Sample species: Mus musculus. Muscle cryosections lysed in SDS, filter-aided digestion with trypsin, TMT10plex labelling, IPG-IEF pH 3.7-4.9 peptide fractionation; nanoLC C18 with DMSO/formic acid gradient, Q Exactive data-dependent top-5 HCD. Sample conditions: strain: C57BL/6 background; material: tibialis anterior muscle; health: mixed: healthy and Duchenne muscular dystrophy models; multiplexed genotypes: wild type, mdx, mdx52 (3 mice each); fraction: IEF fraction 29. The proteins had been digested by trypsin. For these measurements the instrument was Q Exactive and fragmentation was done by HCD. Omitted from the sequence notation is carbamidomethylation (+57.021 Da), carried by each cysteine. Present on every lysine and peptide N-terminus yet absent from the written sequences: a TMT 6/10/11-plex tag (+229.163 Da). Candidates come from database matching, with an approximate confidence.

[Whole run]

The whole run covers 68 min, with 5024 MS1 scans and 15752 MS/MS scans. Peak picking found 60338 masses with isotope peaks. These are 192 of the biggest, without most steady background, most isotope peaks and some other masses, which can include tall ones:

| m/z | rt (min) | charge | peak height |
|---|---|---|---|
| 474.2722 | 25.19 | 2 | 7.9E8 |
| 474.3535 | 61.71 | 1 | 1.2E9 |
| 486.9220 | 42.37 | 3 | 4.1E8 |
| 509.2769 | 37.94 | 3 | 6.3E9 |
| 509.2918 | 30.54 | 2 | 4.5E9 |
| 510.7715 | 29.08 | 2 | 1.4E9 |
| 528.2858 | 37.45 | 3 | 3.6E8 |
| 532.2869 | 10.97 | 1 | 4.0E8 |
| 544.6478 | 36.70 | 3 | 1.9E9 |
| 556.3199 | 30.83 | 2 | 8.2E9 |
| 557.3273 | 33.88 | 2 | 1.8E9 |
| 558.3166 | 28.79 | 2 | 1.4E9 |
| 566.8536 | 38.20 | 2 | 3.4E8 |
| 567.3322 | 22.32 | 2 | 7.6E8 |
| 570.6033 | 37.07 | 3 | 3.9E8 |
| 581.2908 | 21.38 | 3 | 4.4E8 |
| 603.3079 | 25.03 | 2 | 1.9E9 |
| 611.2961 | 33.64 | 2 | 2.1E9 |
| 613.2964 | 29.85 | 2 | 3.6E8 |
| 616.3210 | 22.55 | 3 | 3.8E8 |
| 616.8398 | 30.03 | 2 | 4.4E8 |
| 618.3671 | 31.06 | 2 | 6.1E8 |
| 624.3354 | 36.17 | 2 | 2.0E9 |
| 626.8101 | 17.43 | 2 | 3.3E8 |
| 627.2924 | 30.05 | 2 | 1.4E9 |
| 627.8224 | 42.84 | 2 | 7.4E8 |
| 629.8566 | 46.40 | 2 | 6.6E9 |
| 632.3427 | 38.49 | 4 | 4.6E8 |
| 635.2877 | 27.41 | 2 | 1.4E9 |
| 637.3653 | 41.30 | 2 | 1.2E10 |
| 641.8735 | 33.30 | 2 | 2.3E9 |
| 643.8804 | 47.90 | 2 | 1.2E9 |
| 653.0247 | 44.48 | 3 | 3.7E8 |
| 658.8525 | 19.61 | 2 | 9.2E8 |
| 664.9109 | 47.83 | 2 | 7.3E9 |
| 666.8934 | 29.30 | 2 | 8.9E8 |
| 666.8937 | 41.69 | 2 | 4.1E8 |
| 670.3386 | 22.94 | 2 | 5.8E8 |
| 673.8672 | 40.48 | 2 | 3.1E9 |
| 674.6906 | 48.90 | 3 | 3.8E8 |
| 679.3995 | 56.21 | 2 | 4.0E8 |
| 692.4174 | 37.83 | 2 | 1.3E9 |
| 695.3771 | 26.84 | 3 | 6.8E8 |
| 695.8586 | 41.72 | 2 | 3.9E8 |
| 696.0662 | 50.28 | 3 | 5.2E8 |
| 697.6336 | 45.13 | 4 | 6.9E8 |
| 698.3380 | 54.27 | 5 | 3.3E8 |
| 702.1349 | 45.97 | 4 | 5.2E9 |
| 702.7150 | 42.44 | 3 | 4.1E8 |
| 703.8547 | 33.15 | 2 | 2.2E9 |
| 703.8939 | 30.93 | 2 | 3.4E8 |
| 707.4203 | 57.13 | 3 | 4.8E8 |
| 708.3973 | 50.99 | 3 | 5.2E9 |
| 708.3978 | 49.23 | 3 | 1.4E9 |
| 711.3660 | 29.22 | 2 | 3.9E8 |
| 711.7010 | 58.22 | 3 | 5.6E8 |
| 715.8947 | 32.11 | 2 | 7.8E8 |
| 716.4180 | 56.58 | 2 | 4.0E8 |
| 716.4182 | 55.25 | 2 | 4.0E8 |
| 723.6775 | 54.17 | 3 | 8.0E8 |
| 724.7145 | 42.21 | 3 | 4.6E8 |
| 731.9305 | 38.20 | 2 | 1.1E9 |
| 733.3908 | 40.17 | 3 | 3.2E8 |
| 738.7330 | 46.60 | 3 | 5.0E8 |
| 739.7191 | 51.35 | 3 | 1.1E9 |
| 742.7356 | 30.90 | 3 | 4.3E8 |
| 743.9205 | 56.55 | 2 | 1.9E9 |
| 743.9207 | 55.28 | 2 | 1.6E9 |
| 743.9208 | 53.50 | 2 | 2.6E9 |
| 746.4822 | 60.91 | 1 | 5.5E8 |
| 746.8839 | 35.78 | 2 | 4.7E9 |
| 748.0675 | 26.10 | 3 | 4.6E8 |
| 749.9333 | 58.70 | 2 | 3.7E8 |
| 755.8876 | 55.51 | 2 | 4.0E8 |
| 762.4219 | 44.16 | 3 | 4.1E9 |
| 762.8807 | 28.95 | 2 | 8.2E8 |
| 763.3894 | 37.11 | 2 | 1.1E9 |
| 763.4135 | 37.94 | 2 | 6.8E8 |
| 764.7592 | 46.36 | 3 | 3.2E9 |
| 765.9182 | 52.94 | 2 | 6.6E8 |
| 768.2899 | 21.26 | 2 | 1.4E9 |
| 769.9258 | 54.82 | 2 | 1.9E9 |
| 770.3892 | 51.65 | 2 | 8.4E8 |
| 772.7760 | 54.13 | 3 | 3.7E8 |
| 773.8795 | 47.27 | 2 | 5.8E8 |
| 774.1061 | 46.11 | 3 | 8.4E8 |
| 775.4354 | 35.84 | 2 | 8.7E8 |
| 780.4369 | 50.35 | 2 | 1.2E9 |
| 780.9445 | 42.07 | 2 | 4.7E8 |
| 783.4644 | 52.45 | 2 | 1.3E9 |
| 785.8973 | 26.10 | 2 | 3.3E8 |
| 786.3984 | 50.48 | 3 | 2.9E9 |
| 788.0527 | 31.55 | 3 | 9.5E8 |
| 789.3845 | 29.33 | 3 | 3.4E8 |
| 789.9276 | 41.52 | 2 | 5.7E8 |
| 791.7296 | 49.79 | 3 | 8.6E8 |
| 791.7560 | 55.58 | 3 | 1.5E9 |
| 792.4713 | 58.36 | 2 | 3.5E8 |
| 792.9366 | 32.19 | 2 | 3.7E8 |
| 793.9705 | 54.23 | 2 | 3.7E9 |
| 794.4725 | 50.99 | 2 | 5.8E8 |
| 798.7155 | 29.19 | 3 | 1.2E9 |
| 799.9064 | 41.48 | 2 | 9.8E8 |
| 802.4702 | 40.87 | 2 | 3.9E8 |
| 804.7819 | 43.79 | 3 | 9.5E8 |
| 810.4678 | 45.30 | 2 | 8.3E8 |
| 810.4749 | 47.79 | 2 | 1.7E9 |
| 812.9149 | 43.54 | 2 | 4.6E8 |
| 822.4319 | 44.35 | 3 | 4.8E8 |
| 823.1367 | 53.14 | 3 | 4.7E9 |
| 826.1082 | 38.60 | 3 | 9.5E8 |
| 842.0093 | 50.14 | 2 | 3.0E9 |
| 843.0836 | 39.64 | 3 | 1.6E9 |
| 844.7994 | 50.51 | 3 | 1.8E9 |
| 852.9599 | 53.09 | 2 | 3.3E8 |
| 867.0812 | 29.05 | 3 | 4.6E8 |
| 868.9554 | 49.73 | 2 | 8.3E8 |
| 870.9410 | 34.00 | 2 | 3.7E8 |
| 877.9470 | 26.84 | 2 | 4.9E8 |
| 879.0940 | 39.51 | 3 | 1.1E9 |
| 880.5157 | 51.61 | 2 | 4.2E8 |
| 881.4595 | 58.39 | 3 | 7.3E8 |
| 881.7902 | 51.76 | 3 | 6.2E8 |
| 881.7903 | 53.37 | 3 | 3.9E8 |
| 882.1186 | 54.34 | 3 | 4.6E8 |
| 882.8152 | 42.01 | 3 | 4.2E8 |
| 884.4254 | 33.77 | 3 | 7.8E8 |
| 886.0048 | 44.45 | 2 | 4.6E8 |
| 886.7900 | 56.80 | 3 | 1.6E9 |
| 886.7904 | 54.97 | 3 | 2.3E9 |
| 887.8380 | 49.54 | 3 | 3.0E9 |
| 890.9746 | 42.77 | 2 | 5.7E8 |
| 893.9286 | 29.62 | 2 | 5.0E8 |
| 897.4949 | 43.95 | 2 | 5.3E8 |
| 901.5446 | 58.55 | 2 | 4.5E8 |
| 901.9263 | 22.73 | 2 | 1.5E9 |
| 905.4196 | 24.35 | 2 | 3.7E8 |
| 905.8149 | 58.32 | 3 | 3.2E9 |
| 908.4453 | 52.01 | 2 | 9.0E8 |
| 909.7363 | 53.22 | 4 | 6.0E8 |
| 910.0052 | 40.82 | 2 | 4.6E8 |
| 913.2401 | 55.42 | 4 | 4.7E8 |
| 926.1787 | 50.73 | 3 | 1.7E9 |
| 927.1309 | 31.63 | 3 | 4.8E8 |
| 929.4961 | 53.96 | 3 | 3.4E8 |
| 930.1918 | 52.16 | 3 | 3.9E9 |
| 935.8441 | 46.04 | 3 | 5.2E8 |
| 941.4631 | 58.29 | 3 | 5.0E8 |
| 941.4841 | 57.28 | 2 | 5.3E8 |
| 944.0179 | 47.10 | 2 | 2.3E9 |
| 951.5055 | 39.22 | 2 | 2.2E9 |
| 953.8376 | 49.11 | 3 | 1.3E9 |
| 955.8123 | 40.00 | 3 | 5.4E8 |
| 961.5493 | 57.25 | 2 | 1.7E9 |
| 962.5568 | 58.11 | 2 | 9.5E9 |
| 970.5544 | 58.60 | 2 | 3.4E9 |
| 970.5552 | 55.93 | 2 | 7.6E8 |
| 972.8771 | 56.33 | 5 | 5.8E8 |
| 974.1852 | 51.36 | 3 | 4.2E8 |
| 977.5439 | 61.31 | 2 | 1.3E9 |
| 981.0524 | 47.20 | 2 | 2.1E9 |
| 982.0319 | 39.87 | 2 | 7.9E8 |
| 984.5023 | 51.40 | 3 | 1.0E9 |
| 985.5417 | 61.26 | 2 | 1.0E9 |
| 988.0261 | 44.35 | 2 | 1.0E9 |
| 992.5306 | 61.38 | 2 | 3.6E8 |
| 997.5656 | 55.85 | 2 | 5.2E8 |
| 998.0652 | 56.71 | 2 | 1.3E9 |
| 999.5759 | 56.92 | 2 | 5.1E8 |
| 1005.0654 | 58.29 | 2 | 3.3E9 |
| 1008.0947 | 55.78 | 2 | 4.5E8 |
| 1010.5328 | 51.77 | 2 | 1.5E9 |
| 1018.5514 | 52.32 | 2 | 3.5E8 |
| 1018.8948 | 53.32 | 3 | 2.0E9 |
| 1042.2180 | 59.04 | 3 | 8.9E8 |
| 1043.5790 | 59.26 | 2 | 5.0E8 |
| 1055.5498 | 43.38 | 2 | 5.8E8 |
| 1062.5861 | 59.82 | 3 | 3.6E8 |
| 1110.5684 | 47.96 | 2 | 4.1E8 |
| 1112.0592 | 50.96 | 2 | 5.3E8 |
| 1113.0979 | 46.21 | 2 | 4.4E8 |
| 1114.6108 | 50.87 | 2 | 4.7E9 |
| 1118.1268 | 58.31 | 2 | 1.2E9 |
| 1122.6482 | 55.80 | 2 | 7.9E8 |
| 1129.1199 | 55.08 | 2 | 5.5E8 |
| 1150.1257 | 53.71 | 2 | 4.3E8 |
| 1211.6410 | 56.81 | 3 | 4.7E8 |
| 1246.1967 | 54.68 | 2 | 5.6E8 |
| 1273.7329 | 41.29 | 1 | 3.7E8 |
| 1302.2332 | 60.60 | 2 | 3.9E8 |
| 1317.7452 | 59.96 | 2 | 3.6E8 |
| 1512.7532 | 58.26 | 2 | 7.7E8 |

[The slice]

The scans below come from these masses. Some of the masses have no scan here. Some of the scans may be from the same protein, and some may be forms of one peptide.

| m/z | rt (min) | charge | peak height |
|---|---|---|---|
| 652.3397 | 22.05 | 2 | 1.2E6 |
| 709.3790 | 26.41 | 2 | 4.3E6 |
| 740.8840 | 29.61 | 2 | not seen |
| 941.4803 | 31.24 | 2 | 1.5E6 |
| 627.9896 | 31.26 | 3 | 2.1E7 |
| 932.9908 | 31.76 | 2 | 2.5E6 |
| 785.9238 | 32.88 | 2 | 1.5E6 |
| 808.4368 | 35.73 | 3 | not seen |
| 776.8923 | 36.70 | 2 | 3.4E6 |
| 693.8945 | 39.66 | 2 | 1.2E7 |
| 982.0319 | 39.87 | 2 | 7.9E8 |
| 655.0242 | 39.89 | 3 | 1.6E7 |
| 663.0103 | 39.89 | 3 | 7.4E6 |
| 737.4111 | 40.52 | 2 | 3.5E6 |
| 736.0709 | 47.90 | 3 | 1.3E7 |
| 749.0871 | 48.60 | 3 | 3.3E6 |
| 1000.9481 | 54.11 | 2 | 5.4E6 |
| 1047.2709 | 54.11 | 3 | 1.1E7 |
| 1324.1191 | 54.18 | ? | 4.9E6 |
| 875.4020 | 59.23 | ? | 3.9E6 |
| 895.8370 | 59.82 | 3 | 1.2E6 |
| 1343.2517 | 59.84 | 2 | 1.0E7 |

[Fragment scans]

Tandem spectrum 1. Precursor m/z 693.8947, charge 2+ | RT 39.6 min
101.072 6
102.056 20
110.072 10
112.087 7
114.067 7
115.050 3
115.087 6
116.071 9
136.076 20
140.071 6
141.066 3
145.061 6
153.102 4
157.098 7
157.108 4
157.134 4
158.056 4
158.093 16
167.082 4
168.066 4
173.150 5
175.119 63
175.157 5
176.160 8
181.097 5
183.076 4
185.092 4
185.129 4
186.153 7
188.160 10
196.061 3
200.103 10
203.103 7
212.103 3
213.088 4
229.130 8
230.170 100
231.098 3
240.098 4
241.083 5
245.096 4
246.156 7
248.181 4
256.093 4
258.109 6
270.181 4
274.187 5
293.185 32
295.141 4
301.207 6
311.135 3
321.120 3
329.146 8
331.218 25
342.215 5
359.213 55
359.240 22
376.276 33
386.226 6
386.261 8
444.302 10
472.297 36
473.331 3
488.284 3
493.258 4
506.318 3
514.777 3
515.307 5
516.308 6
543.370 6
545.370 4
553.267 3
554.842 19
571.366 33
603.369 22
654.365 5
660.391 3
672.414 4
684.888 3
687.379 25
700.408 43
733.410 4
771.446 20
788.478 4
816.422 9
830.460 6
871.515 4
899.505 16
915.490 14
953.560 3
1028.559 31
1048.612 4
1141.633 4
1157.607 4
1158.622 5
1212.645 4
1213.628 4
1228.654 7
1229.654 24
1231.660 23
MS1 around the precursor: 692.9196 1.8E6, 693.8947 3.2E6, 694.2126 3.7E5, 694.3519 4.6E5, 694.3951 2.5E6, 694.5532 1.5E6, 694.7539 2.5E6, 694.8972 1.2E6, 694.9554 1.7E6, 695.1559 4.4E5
Assignments: y1 (175.119), y2 (246.156), y3 (359.240), y4 (488.284), y6 (687.379), y7 (816.422), y8 (915.490), b1 (359.213), b2 (472.297), b3 (571.366), b4 (700.408), b5 (771.446), b6 (899.505), b8 (1141.633), y1-H2O (157.108), y1-NH3 (158.093), y2-NH3 (229.130), y3-NH3 (342.215), a1 (331.218), a2 (444.302), a3 (543.370), a4 (672.414), a6 (871.515), precursor-H2O++ (684.888), internal LA-CO (157.134), internal LA (185.129), internal AQ (200.103), internal QE-H2O (240.098), internal QE (258.109), internal EAQ-H2O (311.135), internal EAQ (329.146), immonium Q (101.072), immonium E (102.056), immonium R-NH3 (112.087), whole tag (230.170)
Top candidate: ELVEAQELAR (0.99)

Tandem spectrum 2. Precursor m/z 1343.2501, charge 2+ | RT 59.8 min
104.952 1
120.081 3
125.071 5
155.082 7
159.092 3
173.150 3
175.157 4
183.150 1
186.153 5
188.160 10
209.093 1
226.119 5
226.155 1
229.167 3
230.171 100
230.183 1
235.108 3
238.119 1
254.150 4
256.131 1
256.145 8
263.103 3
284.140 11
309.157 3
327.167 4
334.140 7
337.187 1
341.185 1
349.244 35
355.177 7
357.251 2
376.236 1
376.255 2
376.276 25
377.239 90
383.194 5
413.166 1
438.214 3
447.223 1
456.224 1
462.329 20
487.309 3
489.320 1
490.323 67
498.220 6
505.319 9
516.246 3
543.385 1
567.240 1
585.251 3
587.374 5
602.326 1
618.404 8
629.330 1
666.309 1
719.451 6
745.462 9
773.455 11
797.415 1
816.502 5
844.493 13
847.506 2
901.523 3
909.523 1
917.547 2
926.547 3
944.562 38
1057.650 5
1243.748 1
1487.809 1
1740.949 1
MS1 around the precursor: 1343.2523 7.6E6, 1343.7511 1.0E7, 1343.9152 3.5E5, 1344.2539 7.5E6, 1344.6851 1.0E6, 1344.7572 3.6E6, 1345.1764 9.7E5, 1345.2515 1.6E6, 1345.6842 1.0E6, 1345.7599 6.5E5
Assignments: y1 (376.276), y2 (505.319), y3 (618.404), y4 (719.451), y5 (847.506), y6 (944.562), y7 (1057.650), y9 (1243.748), y11 (1487.809), y14 (1740.949), b1 (377.239), b2 (490.323), b3 (587.374), b4 (773.455), b5 (844.493), y2-H2O (487.309), y6-H2O (926.547), a1 (349.244), a2 (462.329), a4 (745.462), a5 (816.502), internal PG (155.082), internal PQ (226.119), internal TPG-H2O (238.119), internal PGV (254.150), internal TPG (256.131), internal PW-CO (256.145), internal PW (284.140), internal PQT-H2O (309.157), internal PQT (327.167), internal PWA (355.177), internal PGVE (383.194), internal PWAT (456.224), internal PGVED (498.220), internal PGVEDS (585.251), immonium F (120.081), immonium W (159.092), whole tag (230.171)
Top candidate: FLPWATPGVEDSVLPQTLEK (0.99)

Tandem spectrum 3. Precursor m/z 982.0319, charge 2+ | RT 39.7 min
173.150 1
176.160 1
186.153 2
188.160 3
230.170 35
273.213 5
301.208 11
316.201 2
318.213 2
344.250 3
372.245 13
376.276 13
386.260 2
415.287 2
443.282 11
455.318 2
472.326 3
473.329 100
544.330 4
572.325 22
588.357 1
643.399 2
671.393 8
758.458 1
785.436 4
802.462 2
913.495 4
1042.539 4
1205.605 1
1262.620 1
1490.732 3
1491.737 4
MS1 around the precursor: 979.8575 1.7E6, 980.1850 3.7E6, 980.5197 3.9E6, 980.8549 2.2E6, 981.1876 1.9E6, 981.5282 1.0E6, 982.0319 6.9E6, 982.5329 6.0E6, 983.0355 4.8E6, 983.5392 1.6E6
Assignments: y1 (376.276), y2 (473.329), y3 (588.357), y5 (758.458), b1 (301.208), b2 (372.245), b3 (443.282), b4 (572.325), b5 (671.393), b6 (785.436), b7 (913.495), b8 (1042.539), b9 (1205.605), b10 (1262.620), b12 (1490.732), y2-H2O (455.318), a1 (273.213), a2 (344.250), a3 (415.287), a4 (544.330), a5 (643.399), whole tag (230.170), b12 isotope (1491.737)
Top candidate: AAAEVNQEYGLDPK (0.99)

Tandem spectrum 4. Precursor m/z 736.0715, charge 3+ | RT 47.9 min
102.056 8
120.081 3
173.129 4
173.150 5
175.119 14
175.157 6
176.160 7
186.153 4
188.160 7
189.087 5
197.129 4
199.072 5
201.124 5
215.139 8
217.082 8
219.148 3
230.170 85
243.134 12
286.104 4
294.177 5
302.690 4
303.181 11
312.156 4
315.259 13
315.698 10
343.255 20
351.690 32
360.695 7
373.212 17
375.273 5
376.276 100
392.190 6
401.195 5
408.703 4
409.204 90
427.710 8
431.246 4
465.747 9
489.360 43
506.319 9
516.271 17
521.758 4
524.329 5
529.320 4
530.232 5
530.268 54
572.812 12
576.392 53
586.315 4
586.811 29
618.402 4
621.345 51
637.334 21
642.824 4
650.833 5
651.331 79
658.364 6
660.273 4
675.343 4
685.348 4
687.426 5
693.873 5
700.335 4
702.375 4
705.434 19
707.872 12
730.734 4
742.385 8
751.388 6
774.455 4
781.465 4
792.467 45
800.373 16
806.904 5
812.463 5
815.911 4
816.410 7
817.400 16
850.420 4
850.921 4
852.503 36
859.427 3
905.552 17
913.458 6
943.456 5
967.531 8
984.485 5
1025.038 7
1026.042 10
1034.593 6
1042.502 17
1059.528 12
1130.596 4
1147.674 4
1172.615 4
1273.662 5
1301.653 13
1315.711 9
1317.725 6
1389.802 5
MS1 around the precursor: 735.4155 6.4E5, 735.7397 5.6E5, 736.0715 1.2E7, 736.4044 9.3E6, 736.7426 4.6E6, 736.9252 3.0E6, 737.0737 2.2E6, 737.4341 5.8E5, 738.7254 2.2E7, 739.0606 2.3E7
Assignments: y1 (376.276), y2 (489.360), y3 (576.392), y4 (705.434), y5 (792.467), y6 (905.552), y7 (1034.593), y8 (1147.674), y10 (1389.802), b2 (431.246), b3++ (294.177), b4 (702.375), b4++ (351.690), b5 (817.400), b5++ (409.204), b6++ (465.747), b7 (1059.528), b7++ (530.268), b8 (1172.615), b8++ (586.811), b9 (1301.653), b9++ (651.331), b10++ (707.872), b11++ (751.388), b12++ (815.911), b13++ (859.427), y4-H2O (687.426), y5-H2O (774.455), b4-NH3 (685.348), b5-NH3 (800.373), b6-NH3 (913.458), b7-NH3 (1042.502), b7-NH3++ (521.758), b11-H2O++ (742.385), b12-H2O++ (806.904), b13-H2O++ (850.420), b13-NH3++ (850.921), a9 (1273.662), internal LS-CO (173.129), internal SE-CO (189.087), internal SE-H2O (199.072), internal LS (201.124), internal LE-CO (215.139), internal SE (217.082), internal LE (243.134), immonium E (102.056), whole tag (230.170), b12++ isotope (816.410)
Top candidate: SNRDDLELELSESLK (0.99)

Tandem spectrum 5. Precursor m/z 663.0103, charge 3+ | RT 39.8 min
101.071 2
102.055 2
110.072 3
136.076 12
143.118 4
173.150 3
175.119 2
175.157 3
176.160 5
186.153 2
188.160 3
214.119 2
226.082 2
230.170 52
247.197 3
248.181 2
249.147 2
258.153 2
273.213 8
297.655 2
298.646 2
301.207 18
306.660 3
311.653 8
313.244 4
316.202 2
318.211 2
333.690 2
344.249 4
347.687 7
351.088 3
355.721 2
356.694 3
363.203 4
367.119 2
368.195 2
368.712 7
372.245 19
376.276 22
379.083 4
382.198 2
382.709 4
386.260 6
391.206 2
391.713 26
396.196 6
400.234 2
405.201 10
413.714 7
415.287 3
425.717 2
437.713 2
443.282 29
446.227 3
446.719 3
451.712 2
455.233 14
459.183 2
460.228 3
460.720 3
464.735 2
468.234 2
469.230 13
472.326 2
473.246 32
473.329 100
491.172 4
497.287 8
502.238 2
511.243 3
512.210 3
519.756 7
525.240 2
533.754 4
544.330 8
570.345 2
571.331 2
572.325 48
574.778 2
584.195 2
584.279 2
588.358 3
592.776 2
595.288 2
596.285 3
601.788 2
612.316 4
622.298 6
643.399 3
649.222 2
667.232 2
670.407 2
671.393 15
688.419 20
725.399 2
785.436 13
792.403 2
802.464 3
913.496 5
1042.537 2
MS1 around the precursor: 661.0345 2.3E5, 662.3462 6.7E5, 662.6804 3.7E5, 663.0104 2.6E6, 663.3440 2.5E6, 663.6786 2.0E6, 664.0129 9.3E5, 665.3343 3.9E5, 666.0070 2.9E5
Relative to scan 3, the neutral mass is about 23.96 Da heavier. Recurring here: that scan's b3, b4, b5, b6, b7, b8, y1 and y2. Moved by the same mass: scan 3's y3 to 612.316.
Assignments: y1 (376.276), y2 (473.329), y3 (612.316), y3++ (306.660), y4 (725.399), y4++ (363.203), y5++ (391.713), y6++ (473.246), b1 (301.207), b2 (372.245), b3 (443.282), b4 (572.325), b5 (671.393), b6 (785.436), b7 (913.496), b8 (1042.537), y3-NH3 (595.288), y3-H2O++ (297.655), y5-H2O++ (382.709), y6-NH3++ (464.735), a1 (273.213), a2 (344.249), a3 (415.287), a4 (544.330), a5 (643.399), internal VN (214.119), immonium Q (101.071), immonium E (102.055), immonium Y (136.076), whole tag (230.170)
Top candidate: AAAEVNQEYGLDPK and an aluminium ion in place of three protons (+23.958 Da), position not fixed by the fragments (0.90)

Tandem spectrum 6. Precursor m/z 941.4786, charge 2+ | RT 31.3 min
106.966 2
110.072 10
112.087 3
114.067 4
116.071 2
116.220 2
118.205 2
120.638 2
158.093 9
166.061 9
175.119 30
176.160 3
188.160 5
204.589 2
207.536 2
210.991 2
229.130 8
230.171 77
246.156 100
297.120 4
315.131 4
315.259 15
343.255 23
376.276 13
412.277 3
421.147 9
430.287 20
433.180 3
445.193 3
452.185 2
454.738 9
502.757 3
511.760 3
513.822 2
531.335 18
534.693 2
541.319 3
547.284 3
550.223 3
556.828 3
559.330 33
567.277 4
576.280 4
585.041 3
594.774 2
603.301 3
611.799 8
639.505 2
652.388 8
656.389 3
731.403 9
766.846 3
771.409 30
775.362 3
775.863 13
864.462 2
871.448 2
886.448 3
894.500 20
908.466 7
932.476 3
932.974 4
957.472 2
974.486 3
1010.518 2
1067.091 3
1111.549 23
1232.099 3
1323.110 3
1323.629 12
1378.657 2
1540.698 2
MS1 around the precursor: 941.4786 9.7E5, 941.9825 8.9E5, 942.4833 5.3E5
Assignments: y1 (175.119), y2 (246.156), y5 (547.284), y7 (731.403), y9 (974.486), y10 (1111.549), y12 (1323.629), b1 (343.255), b2 (430.287), b3 (559.330), b5 (771.409), b6 (908.466), b7++ (511.760), b8++ (576.280), b9++ (611.799), y1-NH3 (158.093), y2-NH3 (229.130), y9-NH3 (957.472), b2-H2O (412.277), b3-H2O (541.319), b7-H2O++ (502.757), b8-H2O++ (567.277), a1 (315.259), a3 (531.335), precursor-H2O++ (932.476), precursor-NH3++ (932.974), internal NEA-H2O (297.120), internal NEA (315.131), immonium H (110.072), immonium R-NH3 (112.087), whole tag (230.171)
Top candidate: LSEPDHNEALSVDAR (0.99)

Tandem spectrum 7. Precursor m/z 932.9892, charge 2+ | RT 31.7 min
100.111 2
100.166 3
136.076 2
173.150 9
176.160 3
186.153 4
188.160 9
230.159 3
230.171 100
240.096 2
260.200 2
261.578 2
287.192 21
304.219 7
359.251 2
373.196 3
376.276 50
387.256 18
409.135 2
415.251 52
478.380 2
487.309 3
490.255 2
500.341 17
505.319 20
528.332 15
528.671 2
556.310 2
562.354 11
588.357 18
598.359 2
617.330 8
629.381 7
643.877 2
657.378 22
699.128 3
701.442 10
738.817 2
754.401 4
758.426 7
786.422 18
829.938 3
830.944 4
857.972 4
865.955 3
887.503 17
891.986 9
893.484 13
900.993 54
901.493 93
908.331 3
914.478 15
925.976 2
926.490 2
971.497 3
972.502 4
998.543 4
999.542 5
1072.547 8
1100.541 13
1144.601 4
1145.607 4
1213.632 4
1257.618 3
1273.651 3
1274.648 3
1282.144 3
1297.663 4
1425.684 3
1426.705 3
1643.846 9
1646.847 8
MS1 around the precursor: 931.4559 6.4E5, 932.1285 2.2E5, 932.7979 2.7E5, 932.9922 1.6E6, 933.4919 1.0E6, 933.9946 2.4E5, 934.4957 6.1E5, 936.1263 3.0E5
Assignments: y1 (376.276), y2 (505.319), b1 (287.192), b2 (415.251), b3 (528.332), b4 (657.378), b5 (786.422), b6 (914.478), b7 (971.497), b8 (1100.541), b9 (1213.632), y1-NH3 (359.251), y2-H2O (487.309), y3-CH4SO (588.357), y4-CH4SO (701.442), y6-CH4SO (887.503), y8-CH4SO (1144.601), y9-CH4SO (1273.651), a2 (387.256), a3 (500.341), a4 (629.381), a5 (758.426), a8 (1072.547), precursor-CH4SO++ (900.993), whole tag (230.171), precursor-CH4SO++ isotope (901.493), y8-CH4SO isotope (1145.607), y9-CH4SO isotope (1274.648)
Top candidate: GQIEEQGELM[+15.9949]EK (0.99)

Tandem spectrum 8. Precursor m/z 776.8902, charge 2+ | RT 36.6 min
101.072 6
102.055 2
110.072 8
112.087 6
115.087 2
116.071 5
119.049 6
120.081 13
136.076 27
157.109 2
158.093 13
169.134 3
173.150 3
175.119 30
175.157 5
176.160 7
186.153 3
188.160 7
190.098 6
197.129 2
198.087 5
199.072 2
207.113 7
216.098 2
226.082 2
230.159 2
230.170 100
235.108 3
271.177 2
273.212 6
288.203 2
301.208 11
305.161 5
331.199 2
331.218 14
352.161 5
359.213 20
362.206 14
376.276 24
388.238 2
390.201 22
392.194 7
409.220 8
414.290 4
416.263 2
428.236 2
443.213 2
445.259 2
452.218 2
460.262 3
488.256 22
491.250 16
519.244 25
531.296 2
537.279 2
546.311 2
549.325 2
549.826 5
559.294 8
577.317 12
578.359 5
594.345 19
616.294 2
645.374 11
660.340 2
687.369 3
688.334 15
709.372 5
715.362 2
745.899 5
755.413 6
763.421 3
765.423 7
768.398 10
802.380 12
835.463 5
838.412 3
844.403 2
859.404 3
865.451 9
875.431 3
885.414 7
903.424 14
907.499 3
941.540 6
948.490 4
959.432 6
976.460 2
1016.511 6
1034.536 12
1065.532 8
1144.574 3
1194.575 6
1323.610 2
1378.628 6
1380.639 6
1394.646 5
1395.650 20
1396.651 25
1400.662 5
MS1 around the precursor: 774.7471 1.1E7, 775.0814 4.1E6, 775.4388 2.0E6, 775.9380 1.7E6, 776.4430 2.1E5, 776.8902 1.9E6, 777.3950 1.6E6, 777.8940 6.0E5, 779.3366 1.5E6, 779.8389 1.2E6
Assignments: y1 (376.276), y2 (594.345), y3 (709.372), y4 (838.412), y6 (1034.536), b1 (390.201), b2 (519.244), b3 (616.294), b4 (715.362), b5 (844.403), b6 (959.432), y2-NH3 (577.317), a1 (362.206), a2 (491.250), a4 (687.369), immonium E (102.055), whole tag (230.170)
Top candidate: CEPVEDW[+31.9898]K (0.90)

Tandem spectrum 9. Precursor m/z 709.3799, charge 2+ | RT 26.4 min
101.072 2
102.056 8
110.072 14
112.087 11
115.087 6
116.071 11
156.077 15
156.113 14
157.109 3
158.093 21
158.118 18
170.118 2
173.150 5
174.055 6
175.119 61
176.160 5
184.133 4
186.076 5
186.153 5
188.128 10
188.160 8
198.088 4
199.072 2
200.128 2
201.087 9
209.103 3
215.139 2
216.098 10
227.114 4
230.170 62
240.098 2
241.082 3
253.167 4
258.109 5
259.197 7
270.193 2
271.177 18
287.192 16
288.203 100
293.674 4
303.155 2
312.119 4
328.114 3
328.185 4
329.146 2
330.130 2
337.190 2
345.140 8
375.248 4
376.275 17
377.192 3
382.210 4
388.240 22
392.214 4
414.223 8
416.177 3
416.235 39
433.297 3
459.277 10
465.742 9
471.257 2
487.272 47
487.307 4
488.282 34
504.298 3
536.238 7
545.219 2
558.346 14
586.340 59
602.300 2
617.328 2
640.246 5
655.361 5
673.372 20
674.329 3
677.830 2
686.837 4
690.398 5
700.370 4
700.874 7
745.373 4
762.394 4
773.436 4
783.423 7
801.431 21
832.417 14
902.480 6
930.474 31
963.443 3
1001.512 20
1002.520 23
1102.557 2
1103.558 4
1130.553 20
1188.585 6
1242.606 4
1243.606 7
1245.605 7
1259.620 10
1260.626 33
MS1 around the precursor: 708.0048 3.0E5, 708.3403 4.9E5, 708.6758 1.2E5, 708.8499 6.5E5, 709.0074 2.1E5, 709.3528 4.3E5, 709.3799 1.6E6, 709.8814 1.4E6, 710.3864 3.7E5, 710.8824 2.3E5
Assignments: y1 (175.119), y2 (288.203), y4 (488.282), y5 (617.328), y7 (832.417), y9 (1002.520), b1 (287.192), b2 (416.235), b3 (487.272), b4 (586.340), b5 (673.372), b6 (801.431), b7 (930.474), b8 (1001.512), b9 (1130.553), y1-H2O (157.109), y1-NH3 (158.093), y2-H2O (270.193), y2-NH3 (271.177), y4-NH3 (471.257), b5-H2O (655.361), b6-H2O (783.423), a1 (259.197), a2 (388.240), a3 (459.277), a4 (558.346), a6 (773.436), a7 (902.480), a9 (1102.557), precursor-H2O++ (700.370), internal SQ-H2O (198.088), internal EA (201.087), internal SQ (216.098), internal QE-H2O (240.098), internal QE (258.109), internal EAE-H2O (312.119), internal QEA (329.146), internal EAE (330.130), internal SQE (345.140), internal SQEA (416.177), immonium Q (101.072), immonium E (102.056), immonium R-NH3 (112.087), whole tag (230.170)
Top candidate: GEAVSQEAELR (0.99)

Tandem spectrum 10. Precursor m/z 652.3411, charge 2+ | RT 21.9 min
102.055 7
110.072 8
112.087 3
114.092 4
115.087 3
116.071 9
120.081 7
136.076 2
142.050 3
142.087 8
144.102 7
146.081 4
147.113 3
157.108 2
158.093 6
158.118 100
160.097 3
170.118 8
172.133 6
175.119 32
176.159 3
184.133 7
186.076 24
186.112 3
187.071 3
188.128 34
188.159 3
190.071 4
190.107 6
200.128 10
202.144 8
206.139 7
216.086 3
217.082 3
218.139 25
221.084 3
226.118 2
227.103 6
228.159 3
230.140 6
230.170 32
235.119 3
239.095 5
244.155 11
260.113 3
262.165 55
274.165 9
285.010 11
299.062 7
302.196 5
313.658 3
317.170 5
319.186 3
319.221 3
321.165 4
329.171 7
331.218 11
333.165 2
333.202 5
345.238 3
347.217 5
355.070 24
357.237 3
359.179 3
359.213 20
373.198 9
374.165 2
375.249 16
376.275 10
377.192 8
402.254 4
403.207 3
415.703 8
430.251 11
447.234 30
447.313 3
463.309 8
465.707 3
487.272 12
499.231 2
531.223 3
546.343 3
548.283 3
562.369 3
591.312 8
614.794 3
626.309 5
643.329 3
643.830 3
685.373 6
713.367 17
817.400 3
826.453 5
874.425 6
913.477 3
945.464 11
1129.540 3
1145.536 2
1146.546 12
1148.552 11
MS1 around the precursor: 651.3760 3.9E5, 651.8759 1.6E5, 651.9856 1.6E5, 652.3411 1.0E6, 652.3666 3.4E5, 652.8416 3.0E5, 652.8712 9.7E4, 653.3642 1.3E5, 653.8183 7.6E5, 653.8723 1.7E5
Assignments: y1 (175.119), y5 (591.312), y7 (817.400), y8 (874.425), y9 (945.464), b1 (359.213), b2 (430.251), b3 (487.272), b5 (713.367), b6 (826.453), b7 (913.477), y1-H2O (157.108), y1-NH3 (158.093), y3-NH3 (374.165), a1 (331.218), a2 (402.254), a5 (685.373), precursor-H2O++ (643.329), precursor-NH3++ (643.830), immonium E (102.055), immonium R-NH3 (112.087), whole tag (230.170)
Top candidate: EAGPELSSER (0.99)

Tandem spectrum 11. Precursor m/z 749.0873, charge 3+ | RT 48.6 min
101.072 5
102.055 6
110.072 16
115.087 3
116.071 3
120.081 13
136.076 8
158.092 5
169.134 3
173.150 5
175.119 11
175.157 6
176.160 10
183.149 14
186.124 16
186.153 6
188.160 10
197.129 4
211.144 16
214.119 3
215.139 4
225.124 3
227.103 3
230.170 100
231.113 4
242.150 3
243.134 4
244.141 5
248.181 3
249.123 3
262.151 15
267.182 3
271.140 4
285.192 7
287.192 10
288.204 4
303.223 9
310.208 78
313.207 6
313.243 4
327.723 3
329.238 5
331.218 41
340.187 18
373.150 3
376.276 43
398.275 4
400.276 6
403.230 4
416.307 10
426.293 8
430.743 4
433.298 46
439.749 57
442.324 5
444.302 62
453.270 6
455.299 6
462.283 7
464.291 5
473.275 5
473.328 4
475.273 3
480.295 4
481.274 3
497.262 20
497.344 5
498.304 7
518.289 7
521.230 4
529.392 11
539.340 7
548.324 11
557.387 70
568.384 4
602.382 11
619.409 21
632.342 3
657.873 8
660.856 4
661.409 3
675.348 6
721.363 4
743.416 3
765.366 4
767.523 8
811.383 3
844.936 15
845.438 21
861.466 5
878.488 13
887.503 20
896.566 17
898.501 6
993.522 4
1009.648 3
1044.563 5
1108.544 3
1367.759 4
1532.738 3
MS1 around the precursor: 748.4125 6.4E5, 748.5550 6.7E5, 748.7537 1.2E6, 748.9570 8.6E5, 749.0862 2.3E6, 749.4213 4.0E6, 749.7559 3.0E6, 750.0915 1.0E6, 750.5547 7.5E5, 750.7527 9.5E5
Assignments: y1 (376.276), y3 (619.409), y3++ (310.208), y6 (878.488), y6++ (439.749), y7 (993.522), y7++ (497.262), y8 (1108.544), y10++ (675.348), y13++ (844.936), b1 (331.218), b2 (444.302), b3 (557.387), b5 (767.523), b6 (896.566), b7 (1009.648), b10 (1367.759), y3-NH3 (602.382), y6-NH3 (861.466), y6-H2O++ (430.743), b2-H2O (426.293), a1 (303.223), a2 (416.307), a3 (529.392), precursor-NH3+++ (743.416), internal LP-CO (183.149), internal LP (211.144), internal LE-CO (215.139), internal LE-H2O (225.124), internal LQ (242.150), internal LE (243.134), internal SR (244.141), internal PLE (340.187), internal LPLE (453.270), immonium Q (101.072), immonium E (102.055), whole tag (230.170), y13++ isotope (845.438)
Top candidate: TLLPLELQDDGSDSRK (0.99)

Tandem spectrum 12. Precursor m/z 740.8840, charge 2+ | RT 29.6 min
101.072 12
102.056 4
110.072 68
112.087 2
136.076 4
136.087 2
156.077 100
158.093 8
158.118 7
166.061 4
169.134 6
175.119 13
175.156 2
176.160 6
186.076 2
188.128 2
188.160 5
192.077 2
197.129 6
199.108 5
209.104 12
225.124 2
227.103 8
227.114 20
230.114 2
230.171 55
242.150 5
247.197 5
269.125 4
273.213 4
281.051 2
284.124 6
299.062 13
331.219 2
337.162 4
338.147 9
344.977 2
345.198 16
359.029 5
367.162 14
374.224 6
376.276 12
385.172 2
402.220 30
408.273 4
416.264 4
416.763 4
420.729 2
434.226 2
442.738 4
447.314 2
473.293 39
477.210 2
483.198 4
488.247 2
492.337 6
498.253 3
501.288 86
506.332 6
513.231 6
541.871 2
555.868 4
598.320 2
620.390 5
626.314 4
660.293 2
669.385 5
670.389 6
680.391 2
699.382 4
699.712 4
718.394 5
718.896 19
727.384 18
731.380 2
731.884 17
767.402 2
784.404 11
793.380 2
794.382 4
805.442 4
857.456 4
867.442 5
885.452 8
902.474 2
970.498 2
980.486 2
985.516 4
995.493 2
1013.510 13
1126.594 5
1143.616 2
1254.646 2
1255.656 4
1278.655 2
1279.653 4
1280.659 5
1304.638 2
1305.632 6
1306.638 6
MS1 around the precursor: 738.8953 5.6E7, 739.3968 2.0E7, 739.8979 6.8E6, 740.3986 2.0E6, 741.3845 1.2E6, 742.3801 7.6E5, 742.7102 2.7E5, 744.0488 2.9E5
Assignments: y1 (156.077), y2 (227.114), y9 (980.486), b1 (345.198), b2 (402.220), b3 (501.288), b5 (727.384), b6 (784.404), b7 (885.452), b8 (1013.510), b9 (1126.594), b10 (1254.646), y2-H2O (209.104), y3-H2O (337.162), y3-NH3 (338.147), b7-H2O (867.442), b8-H2O (995.493), a2 (374.224), a3 (473.293), a7 (857.456), a8 (985.516), precursor-H2O++ (731.884), internal VP-CO (169.134), internal VP (197.129), internal PE-CO (199.108), internal PE (227.103), internal TQ (230.114), internal QL (242.150), internal PEG (284.124), internal PEGT (385.172), internal PEGTQ (513.231), internal PEGTQL (626.314), immonium Q (101.072), immonium E (102.056), immonium H (110.072), whole tag (230.171)
Top candidate: DGVPEGTQLQAH (0.99)

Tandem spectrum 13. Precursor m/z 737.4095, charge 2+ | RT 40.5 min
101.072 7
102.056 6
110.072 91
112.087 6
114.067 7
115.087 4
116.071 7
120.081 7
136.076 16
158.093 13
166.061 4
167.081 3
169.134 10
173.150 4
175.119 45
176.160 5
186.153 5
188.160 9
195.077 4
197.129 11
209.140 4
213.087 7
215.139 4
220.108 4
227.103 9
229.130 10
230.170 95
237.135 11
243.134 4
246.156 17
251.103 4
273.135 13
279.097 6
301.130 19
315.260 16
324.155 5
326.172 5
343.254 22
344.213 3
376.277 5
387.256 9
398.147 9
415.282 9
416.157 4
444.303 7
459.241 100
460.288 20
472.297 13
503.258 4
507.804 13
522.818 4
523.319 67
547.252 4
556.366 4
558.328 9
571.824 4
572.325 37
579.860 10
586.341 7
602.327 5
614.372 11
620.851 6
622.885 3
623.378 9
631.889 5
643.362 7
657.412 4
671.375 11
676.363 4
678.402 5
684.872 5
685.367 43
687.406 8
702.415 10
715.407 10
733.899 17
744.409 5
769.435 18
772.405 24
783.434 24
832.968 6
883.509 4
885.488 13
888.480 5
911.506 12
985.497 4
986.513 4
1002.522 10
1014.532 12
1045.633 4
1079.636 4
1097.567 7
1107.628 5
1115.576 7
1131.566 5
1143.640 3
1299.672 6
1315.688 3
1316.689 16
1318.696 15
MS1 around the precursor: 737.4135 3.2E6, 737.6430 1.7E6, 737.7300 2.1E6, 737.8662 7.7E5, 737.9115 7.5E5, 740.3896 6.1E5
Assignments: y1 (175.119), y2 (246.156), y4 (460.288), y6 (702.415), y8 (888.480), y9 (1002.522), y10 (1131.566), b1 (343.254), b2 (472.297), b3 (586.341), b4 (643.362), b5 (772.405), b6 (885.488), b7 (1014.532), b8 (1115.576), y1-NH3 (158.093), y2-NH3 (229.130), y9-NH3 (985.497), b8-H2O (1097.567), a1 (315.260), a2 (444.303), a5 (744.409), immonium E (102.056), immonium R-NH3 (112.087), whole tag (230.170)
Top candidate: LENGEIETIAR (0.99)

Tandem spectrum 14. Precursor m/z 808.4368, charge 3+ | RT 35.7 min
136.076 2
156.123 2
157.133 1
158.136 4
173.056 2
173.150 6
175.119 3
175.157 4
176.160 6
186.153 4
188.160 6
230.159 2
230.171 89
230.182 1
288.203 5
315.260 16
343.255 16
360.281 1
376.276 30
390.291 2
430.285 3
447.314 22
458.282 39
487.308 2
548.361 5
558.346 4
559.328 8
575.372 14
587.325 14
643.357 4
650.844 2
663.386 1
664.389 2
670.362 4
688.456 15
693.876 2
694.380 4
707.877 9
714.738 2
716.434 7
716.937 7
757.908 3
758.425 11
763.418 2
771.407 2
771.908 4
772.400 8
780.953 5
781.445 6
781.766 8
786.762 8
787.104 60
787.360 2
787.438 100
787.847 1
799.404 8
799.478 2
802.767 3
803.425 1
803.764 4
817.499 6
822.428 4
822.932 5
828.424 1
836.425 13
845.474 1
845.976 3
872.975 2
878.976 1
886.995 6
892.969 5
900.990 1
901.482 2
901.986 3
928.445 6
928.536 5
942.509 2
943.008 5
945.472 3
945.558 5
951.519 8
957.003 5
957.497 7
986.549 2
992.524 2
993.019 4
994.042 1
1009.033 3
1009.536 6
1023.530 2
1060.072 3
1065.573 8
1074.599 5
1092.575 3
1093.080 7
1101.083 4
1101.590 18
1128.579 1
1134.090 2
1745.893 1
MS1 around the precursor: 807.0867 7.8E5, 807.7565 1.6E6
Assignments: y1 (376.276), y2 (447.314), y3 (575.372), y4 (688.456), y5 (817.499), y6 (945.558), y7 (1074.599), y8++ (716.434), y9++ (780.953), y10++ (845.474), b1 (343.255), b2 (458.282), b3 (587.325), y3-NH3 (558.346), y6-NH3 (928.536), b4-CH4SO (670.362), b5-CH4SO (799.404), b6-CH4SO (928.445), a1 (315.260), a2 (430.285), a3 (559.328), precursor-CH4SO+++ (787.104), precursor-NH3+++ (802.767), whole tag (230.171), y8++ isotope (716.937), precursor-CH4SO+++ isotope (787.438)
Top candidate: IDEM[+15.9949]EEKEQELQAK (0.99)

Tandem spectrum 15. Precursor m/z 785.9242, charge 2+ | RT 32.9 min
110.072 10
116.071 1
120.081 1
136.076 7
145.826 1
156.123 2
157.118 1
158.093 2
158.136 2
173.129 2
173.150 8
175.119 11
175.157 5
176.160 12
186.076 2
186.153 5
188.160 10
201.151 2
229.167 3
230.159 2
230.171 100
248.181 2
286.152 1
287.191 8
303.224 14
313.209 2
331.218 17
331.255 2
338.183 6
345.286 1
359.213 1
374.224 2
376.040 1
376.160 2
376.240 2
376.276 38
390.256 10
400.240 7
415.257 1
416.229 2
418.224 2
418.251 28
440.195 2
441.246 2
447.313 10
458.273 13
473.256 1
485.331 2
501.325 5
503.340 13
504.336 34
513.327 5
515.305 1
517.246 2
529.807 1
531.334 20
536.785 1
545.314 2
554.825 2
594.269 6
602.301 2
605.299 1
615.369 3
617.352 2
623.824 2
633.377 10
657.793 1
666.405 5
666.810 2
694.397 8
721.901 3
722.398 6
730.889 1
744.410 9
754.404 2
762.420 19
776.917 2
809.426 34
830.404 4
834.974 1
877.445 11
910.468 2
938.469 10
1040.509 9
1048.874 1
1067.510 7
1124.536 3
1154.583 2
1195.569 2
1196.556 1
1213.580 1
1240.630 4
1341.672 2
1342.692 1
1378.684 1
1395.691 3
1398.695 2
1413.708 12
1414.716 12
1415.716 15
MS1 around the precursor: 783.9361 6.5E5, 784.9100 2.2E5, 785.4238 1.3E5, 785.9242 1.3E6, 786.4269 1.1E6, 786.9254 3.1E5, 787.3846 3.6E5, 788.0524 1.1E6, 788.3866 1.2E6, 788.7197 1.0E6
Assignments: y1 (376.276), y2 (447.313), y3 (504.336), y4 (633.377), y5 (762.420), y6 (877.445), y7 (1040.509), y9 (1240.630), b1 (331.218), b2 (418.251), b3 (531.334), b4 (694.397), b5 (809.426), b6 (938.469), b7 (1067.510), b8 (1124.536), b9 (1195.569), y4-H2O (615.369), y5-H2O (744.410), b2-H2O (400.240), b3-H2O (513.327), a1 (303.224), a2 (390.256), a3 (503.340), a4 (666.405), a6 (910.468), precursor-H2O++ (776.917), immonium Y (136.076), whole tag (230.171)
Top candidate: TSLYDEEGAK (0.99)

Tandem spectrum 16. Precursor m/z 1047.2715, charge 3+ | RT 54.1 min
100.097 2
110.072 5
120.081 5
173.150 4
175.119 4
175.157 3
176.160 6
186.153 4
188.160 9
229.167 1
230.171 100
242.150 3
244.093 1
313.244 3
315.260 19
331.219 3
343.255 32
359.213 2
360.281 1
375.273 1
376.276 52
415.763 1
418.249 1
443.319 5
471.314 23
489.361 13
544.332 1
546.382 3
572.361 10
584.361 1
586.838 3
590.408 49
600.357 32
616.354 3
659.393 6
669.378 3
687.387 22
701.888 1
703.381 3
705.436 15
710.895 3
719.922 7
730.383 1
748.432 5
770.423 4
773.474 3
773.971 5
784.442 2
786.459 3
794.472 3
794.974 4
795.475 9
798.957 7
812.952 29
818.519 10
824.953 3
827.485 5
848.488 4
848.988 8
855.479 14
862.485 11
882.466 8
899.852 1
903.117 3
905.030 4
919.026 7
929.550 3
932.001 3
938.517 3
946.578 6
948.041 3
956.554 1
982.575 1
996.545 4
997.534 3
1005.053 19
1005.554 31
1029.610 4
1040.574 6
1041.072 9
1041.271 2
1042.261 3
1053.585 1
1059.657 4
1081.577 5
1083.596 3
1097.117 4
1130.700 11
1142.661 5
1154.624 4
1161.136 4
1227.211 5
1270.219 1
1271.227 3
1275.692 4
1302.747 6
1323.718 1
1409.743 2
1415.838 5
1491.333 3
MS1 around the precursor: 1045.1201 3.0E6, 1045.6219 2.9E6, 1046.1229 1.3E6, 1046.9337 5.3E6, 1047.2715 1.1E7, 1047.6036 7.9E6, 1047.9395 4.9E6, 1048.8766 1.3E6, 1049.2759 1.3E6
Assignments: y1 (376.276), y2 (489.361), y3 (590.408), y4 (705.436), y5 (818.519), y6 (946.578), y7 (1059.657), y8 (1130.700), y10 (1302.747), y11 (1415.838), y15++ (1029.610), y17++ (1142.661), y20++ (1270.219), b1 (343.255), b2 (471.314), b3 (600.357), b4 (687.387), b5 (784.442), b6 (855.479), b8 (1081.577), b9++ (719.922), b10++ (748.432), b11++ (812.952), b12++ (862.485), b13++ (919.026), b15++ (1005.053), b16++ (1040.574), b17++ (1097.117), b18++ (1161.136), y6-NH3 (929.550), b4-H2O (669.378), b15-NH3++ (996.545), a1 (315.260), a2 (443.319), a3 (572.361), a4 (659.393), a6 (827.485), a8 (1053.585), internal LQ (242.150), internal GDA (244.093), internal EKG (544.332), internal PEK (584.361), internal PEKGE (770.423), whole tag (230.171), b15++ isotope (1005.554), b16++ isotope (1041.072)
Top candidate: LQESPAPEKGEVLGDALQLDTLK at M+1 (0.99)

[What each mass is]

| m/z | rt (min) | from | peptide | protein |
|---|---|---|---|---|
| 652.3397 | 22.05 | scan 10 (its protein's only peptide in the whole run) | EAGPELSSER | Arhgef40 (rests on one peptide) |
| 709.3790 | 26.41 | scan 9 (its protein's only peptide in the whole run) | GEAVSQEAELR | Filip1 (rests on one peptide) |
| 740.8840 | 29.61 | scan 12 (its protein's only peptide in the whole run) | DGVPEGTQLQAH | Ybx3 (or a close relative) (rests on one peptide) |
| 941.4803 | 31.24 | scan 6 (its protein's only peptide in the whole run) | LSEPDHNEALSVDAR | Top3b (rests on one peptide) |
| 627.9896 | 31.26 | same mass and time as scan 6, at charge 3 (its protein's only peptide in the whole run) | LSEPDHNEALSVDAR | Top3b (rests on one peptide) |
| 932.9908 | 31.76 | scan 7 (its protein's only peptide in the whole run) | GQIEEQGELM[+15.9949]EK | Prpf6 (rests on one peptide) |
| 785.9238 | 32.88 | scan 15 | TSLYDEEGAK | Pgk1 |
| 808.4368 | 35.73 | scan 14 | IDEM[+15.9949]EEKEQELQAK | Slmap |
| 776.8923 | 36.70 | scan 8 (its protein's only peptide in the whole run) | CEPVEDW[+31.9898]K | Fbxo6 (rests on one peptide) |
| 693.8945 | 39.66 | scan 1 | ELVEAQELAR | Slmap |
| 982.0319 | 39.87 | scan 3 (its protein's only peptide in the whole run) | AAAEVNQEYGLDPK | Fh (rests on one peptide) |
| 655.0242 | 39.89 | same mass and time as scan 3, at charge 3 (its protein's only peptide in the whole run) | AAAEVNQEYGLDPK | Fh (rests on one peptide) |
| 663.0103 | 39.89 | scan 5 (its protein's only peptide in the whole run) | AAAEVNQEYGLDPK plus an aluminium ion in place of three protons (+23.958 Da), site not determined | Fh (rests on one peptide) |
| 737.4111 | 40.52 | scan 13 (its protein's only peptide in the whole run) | LENGEIETIAR | Apmap (rests on one peptide) |
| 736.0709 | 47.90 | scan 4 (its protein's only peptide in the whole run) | SNRDDLELELSESLK | Numa1 (rests on one peptide) |
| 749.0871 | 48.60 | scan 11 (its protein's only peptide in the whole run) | TLLPLELQDDGSDSRK | Vps72 (rests on one peptide) |
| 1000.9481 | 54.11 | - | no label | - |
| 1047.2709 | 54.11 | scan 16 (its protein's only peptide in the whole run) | LQESPAPEKGEVLGDALQLDTLK at M+1 | Numa1 (rests on one peptide) |
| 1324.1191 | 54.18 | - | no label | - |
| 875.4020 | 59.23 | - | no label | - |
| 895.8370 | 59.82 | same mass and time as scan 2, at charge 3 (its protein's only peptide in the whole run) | FLPWATPGVEDSVLPQTLEK | Speg (rests on one peptide) |
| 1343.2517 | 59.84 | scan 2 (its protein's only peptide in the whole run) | FLPWATPGVEDSVLPQTLEK | Speg (rests on one peptide) |

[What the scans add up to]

- Scans 1 and 14: 2 peptides of Sarcolemmal membrane-associated protein (Slmap, Q3URD3). These scans cover residues 346-359 and 522-531 of its 845 residues.
- Scans 4 and 16: 2 peptides of Nuclear mitotic apparatus protein 1 (Numa1, E9Q7G0). These scans cover residues 226-240 and 395-417 of its 2094 residues.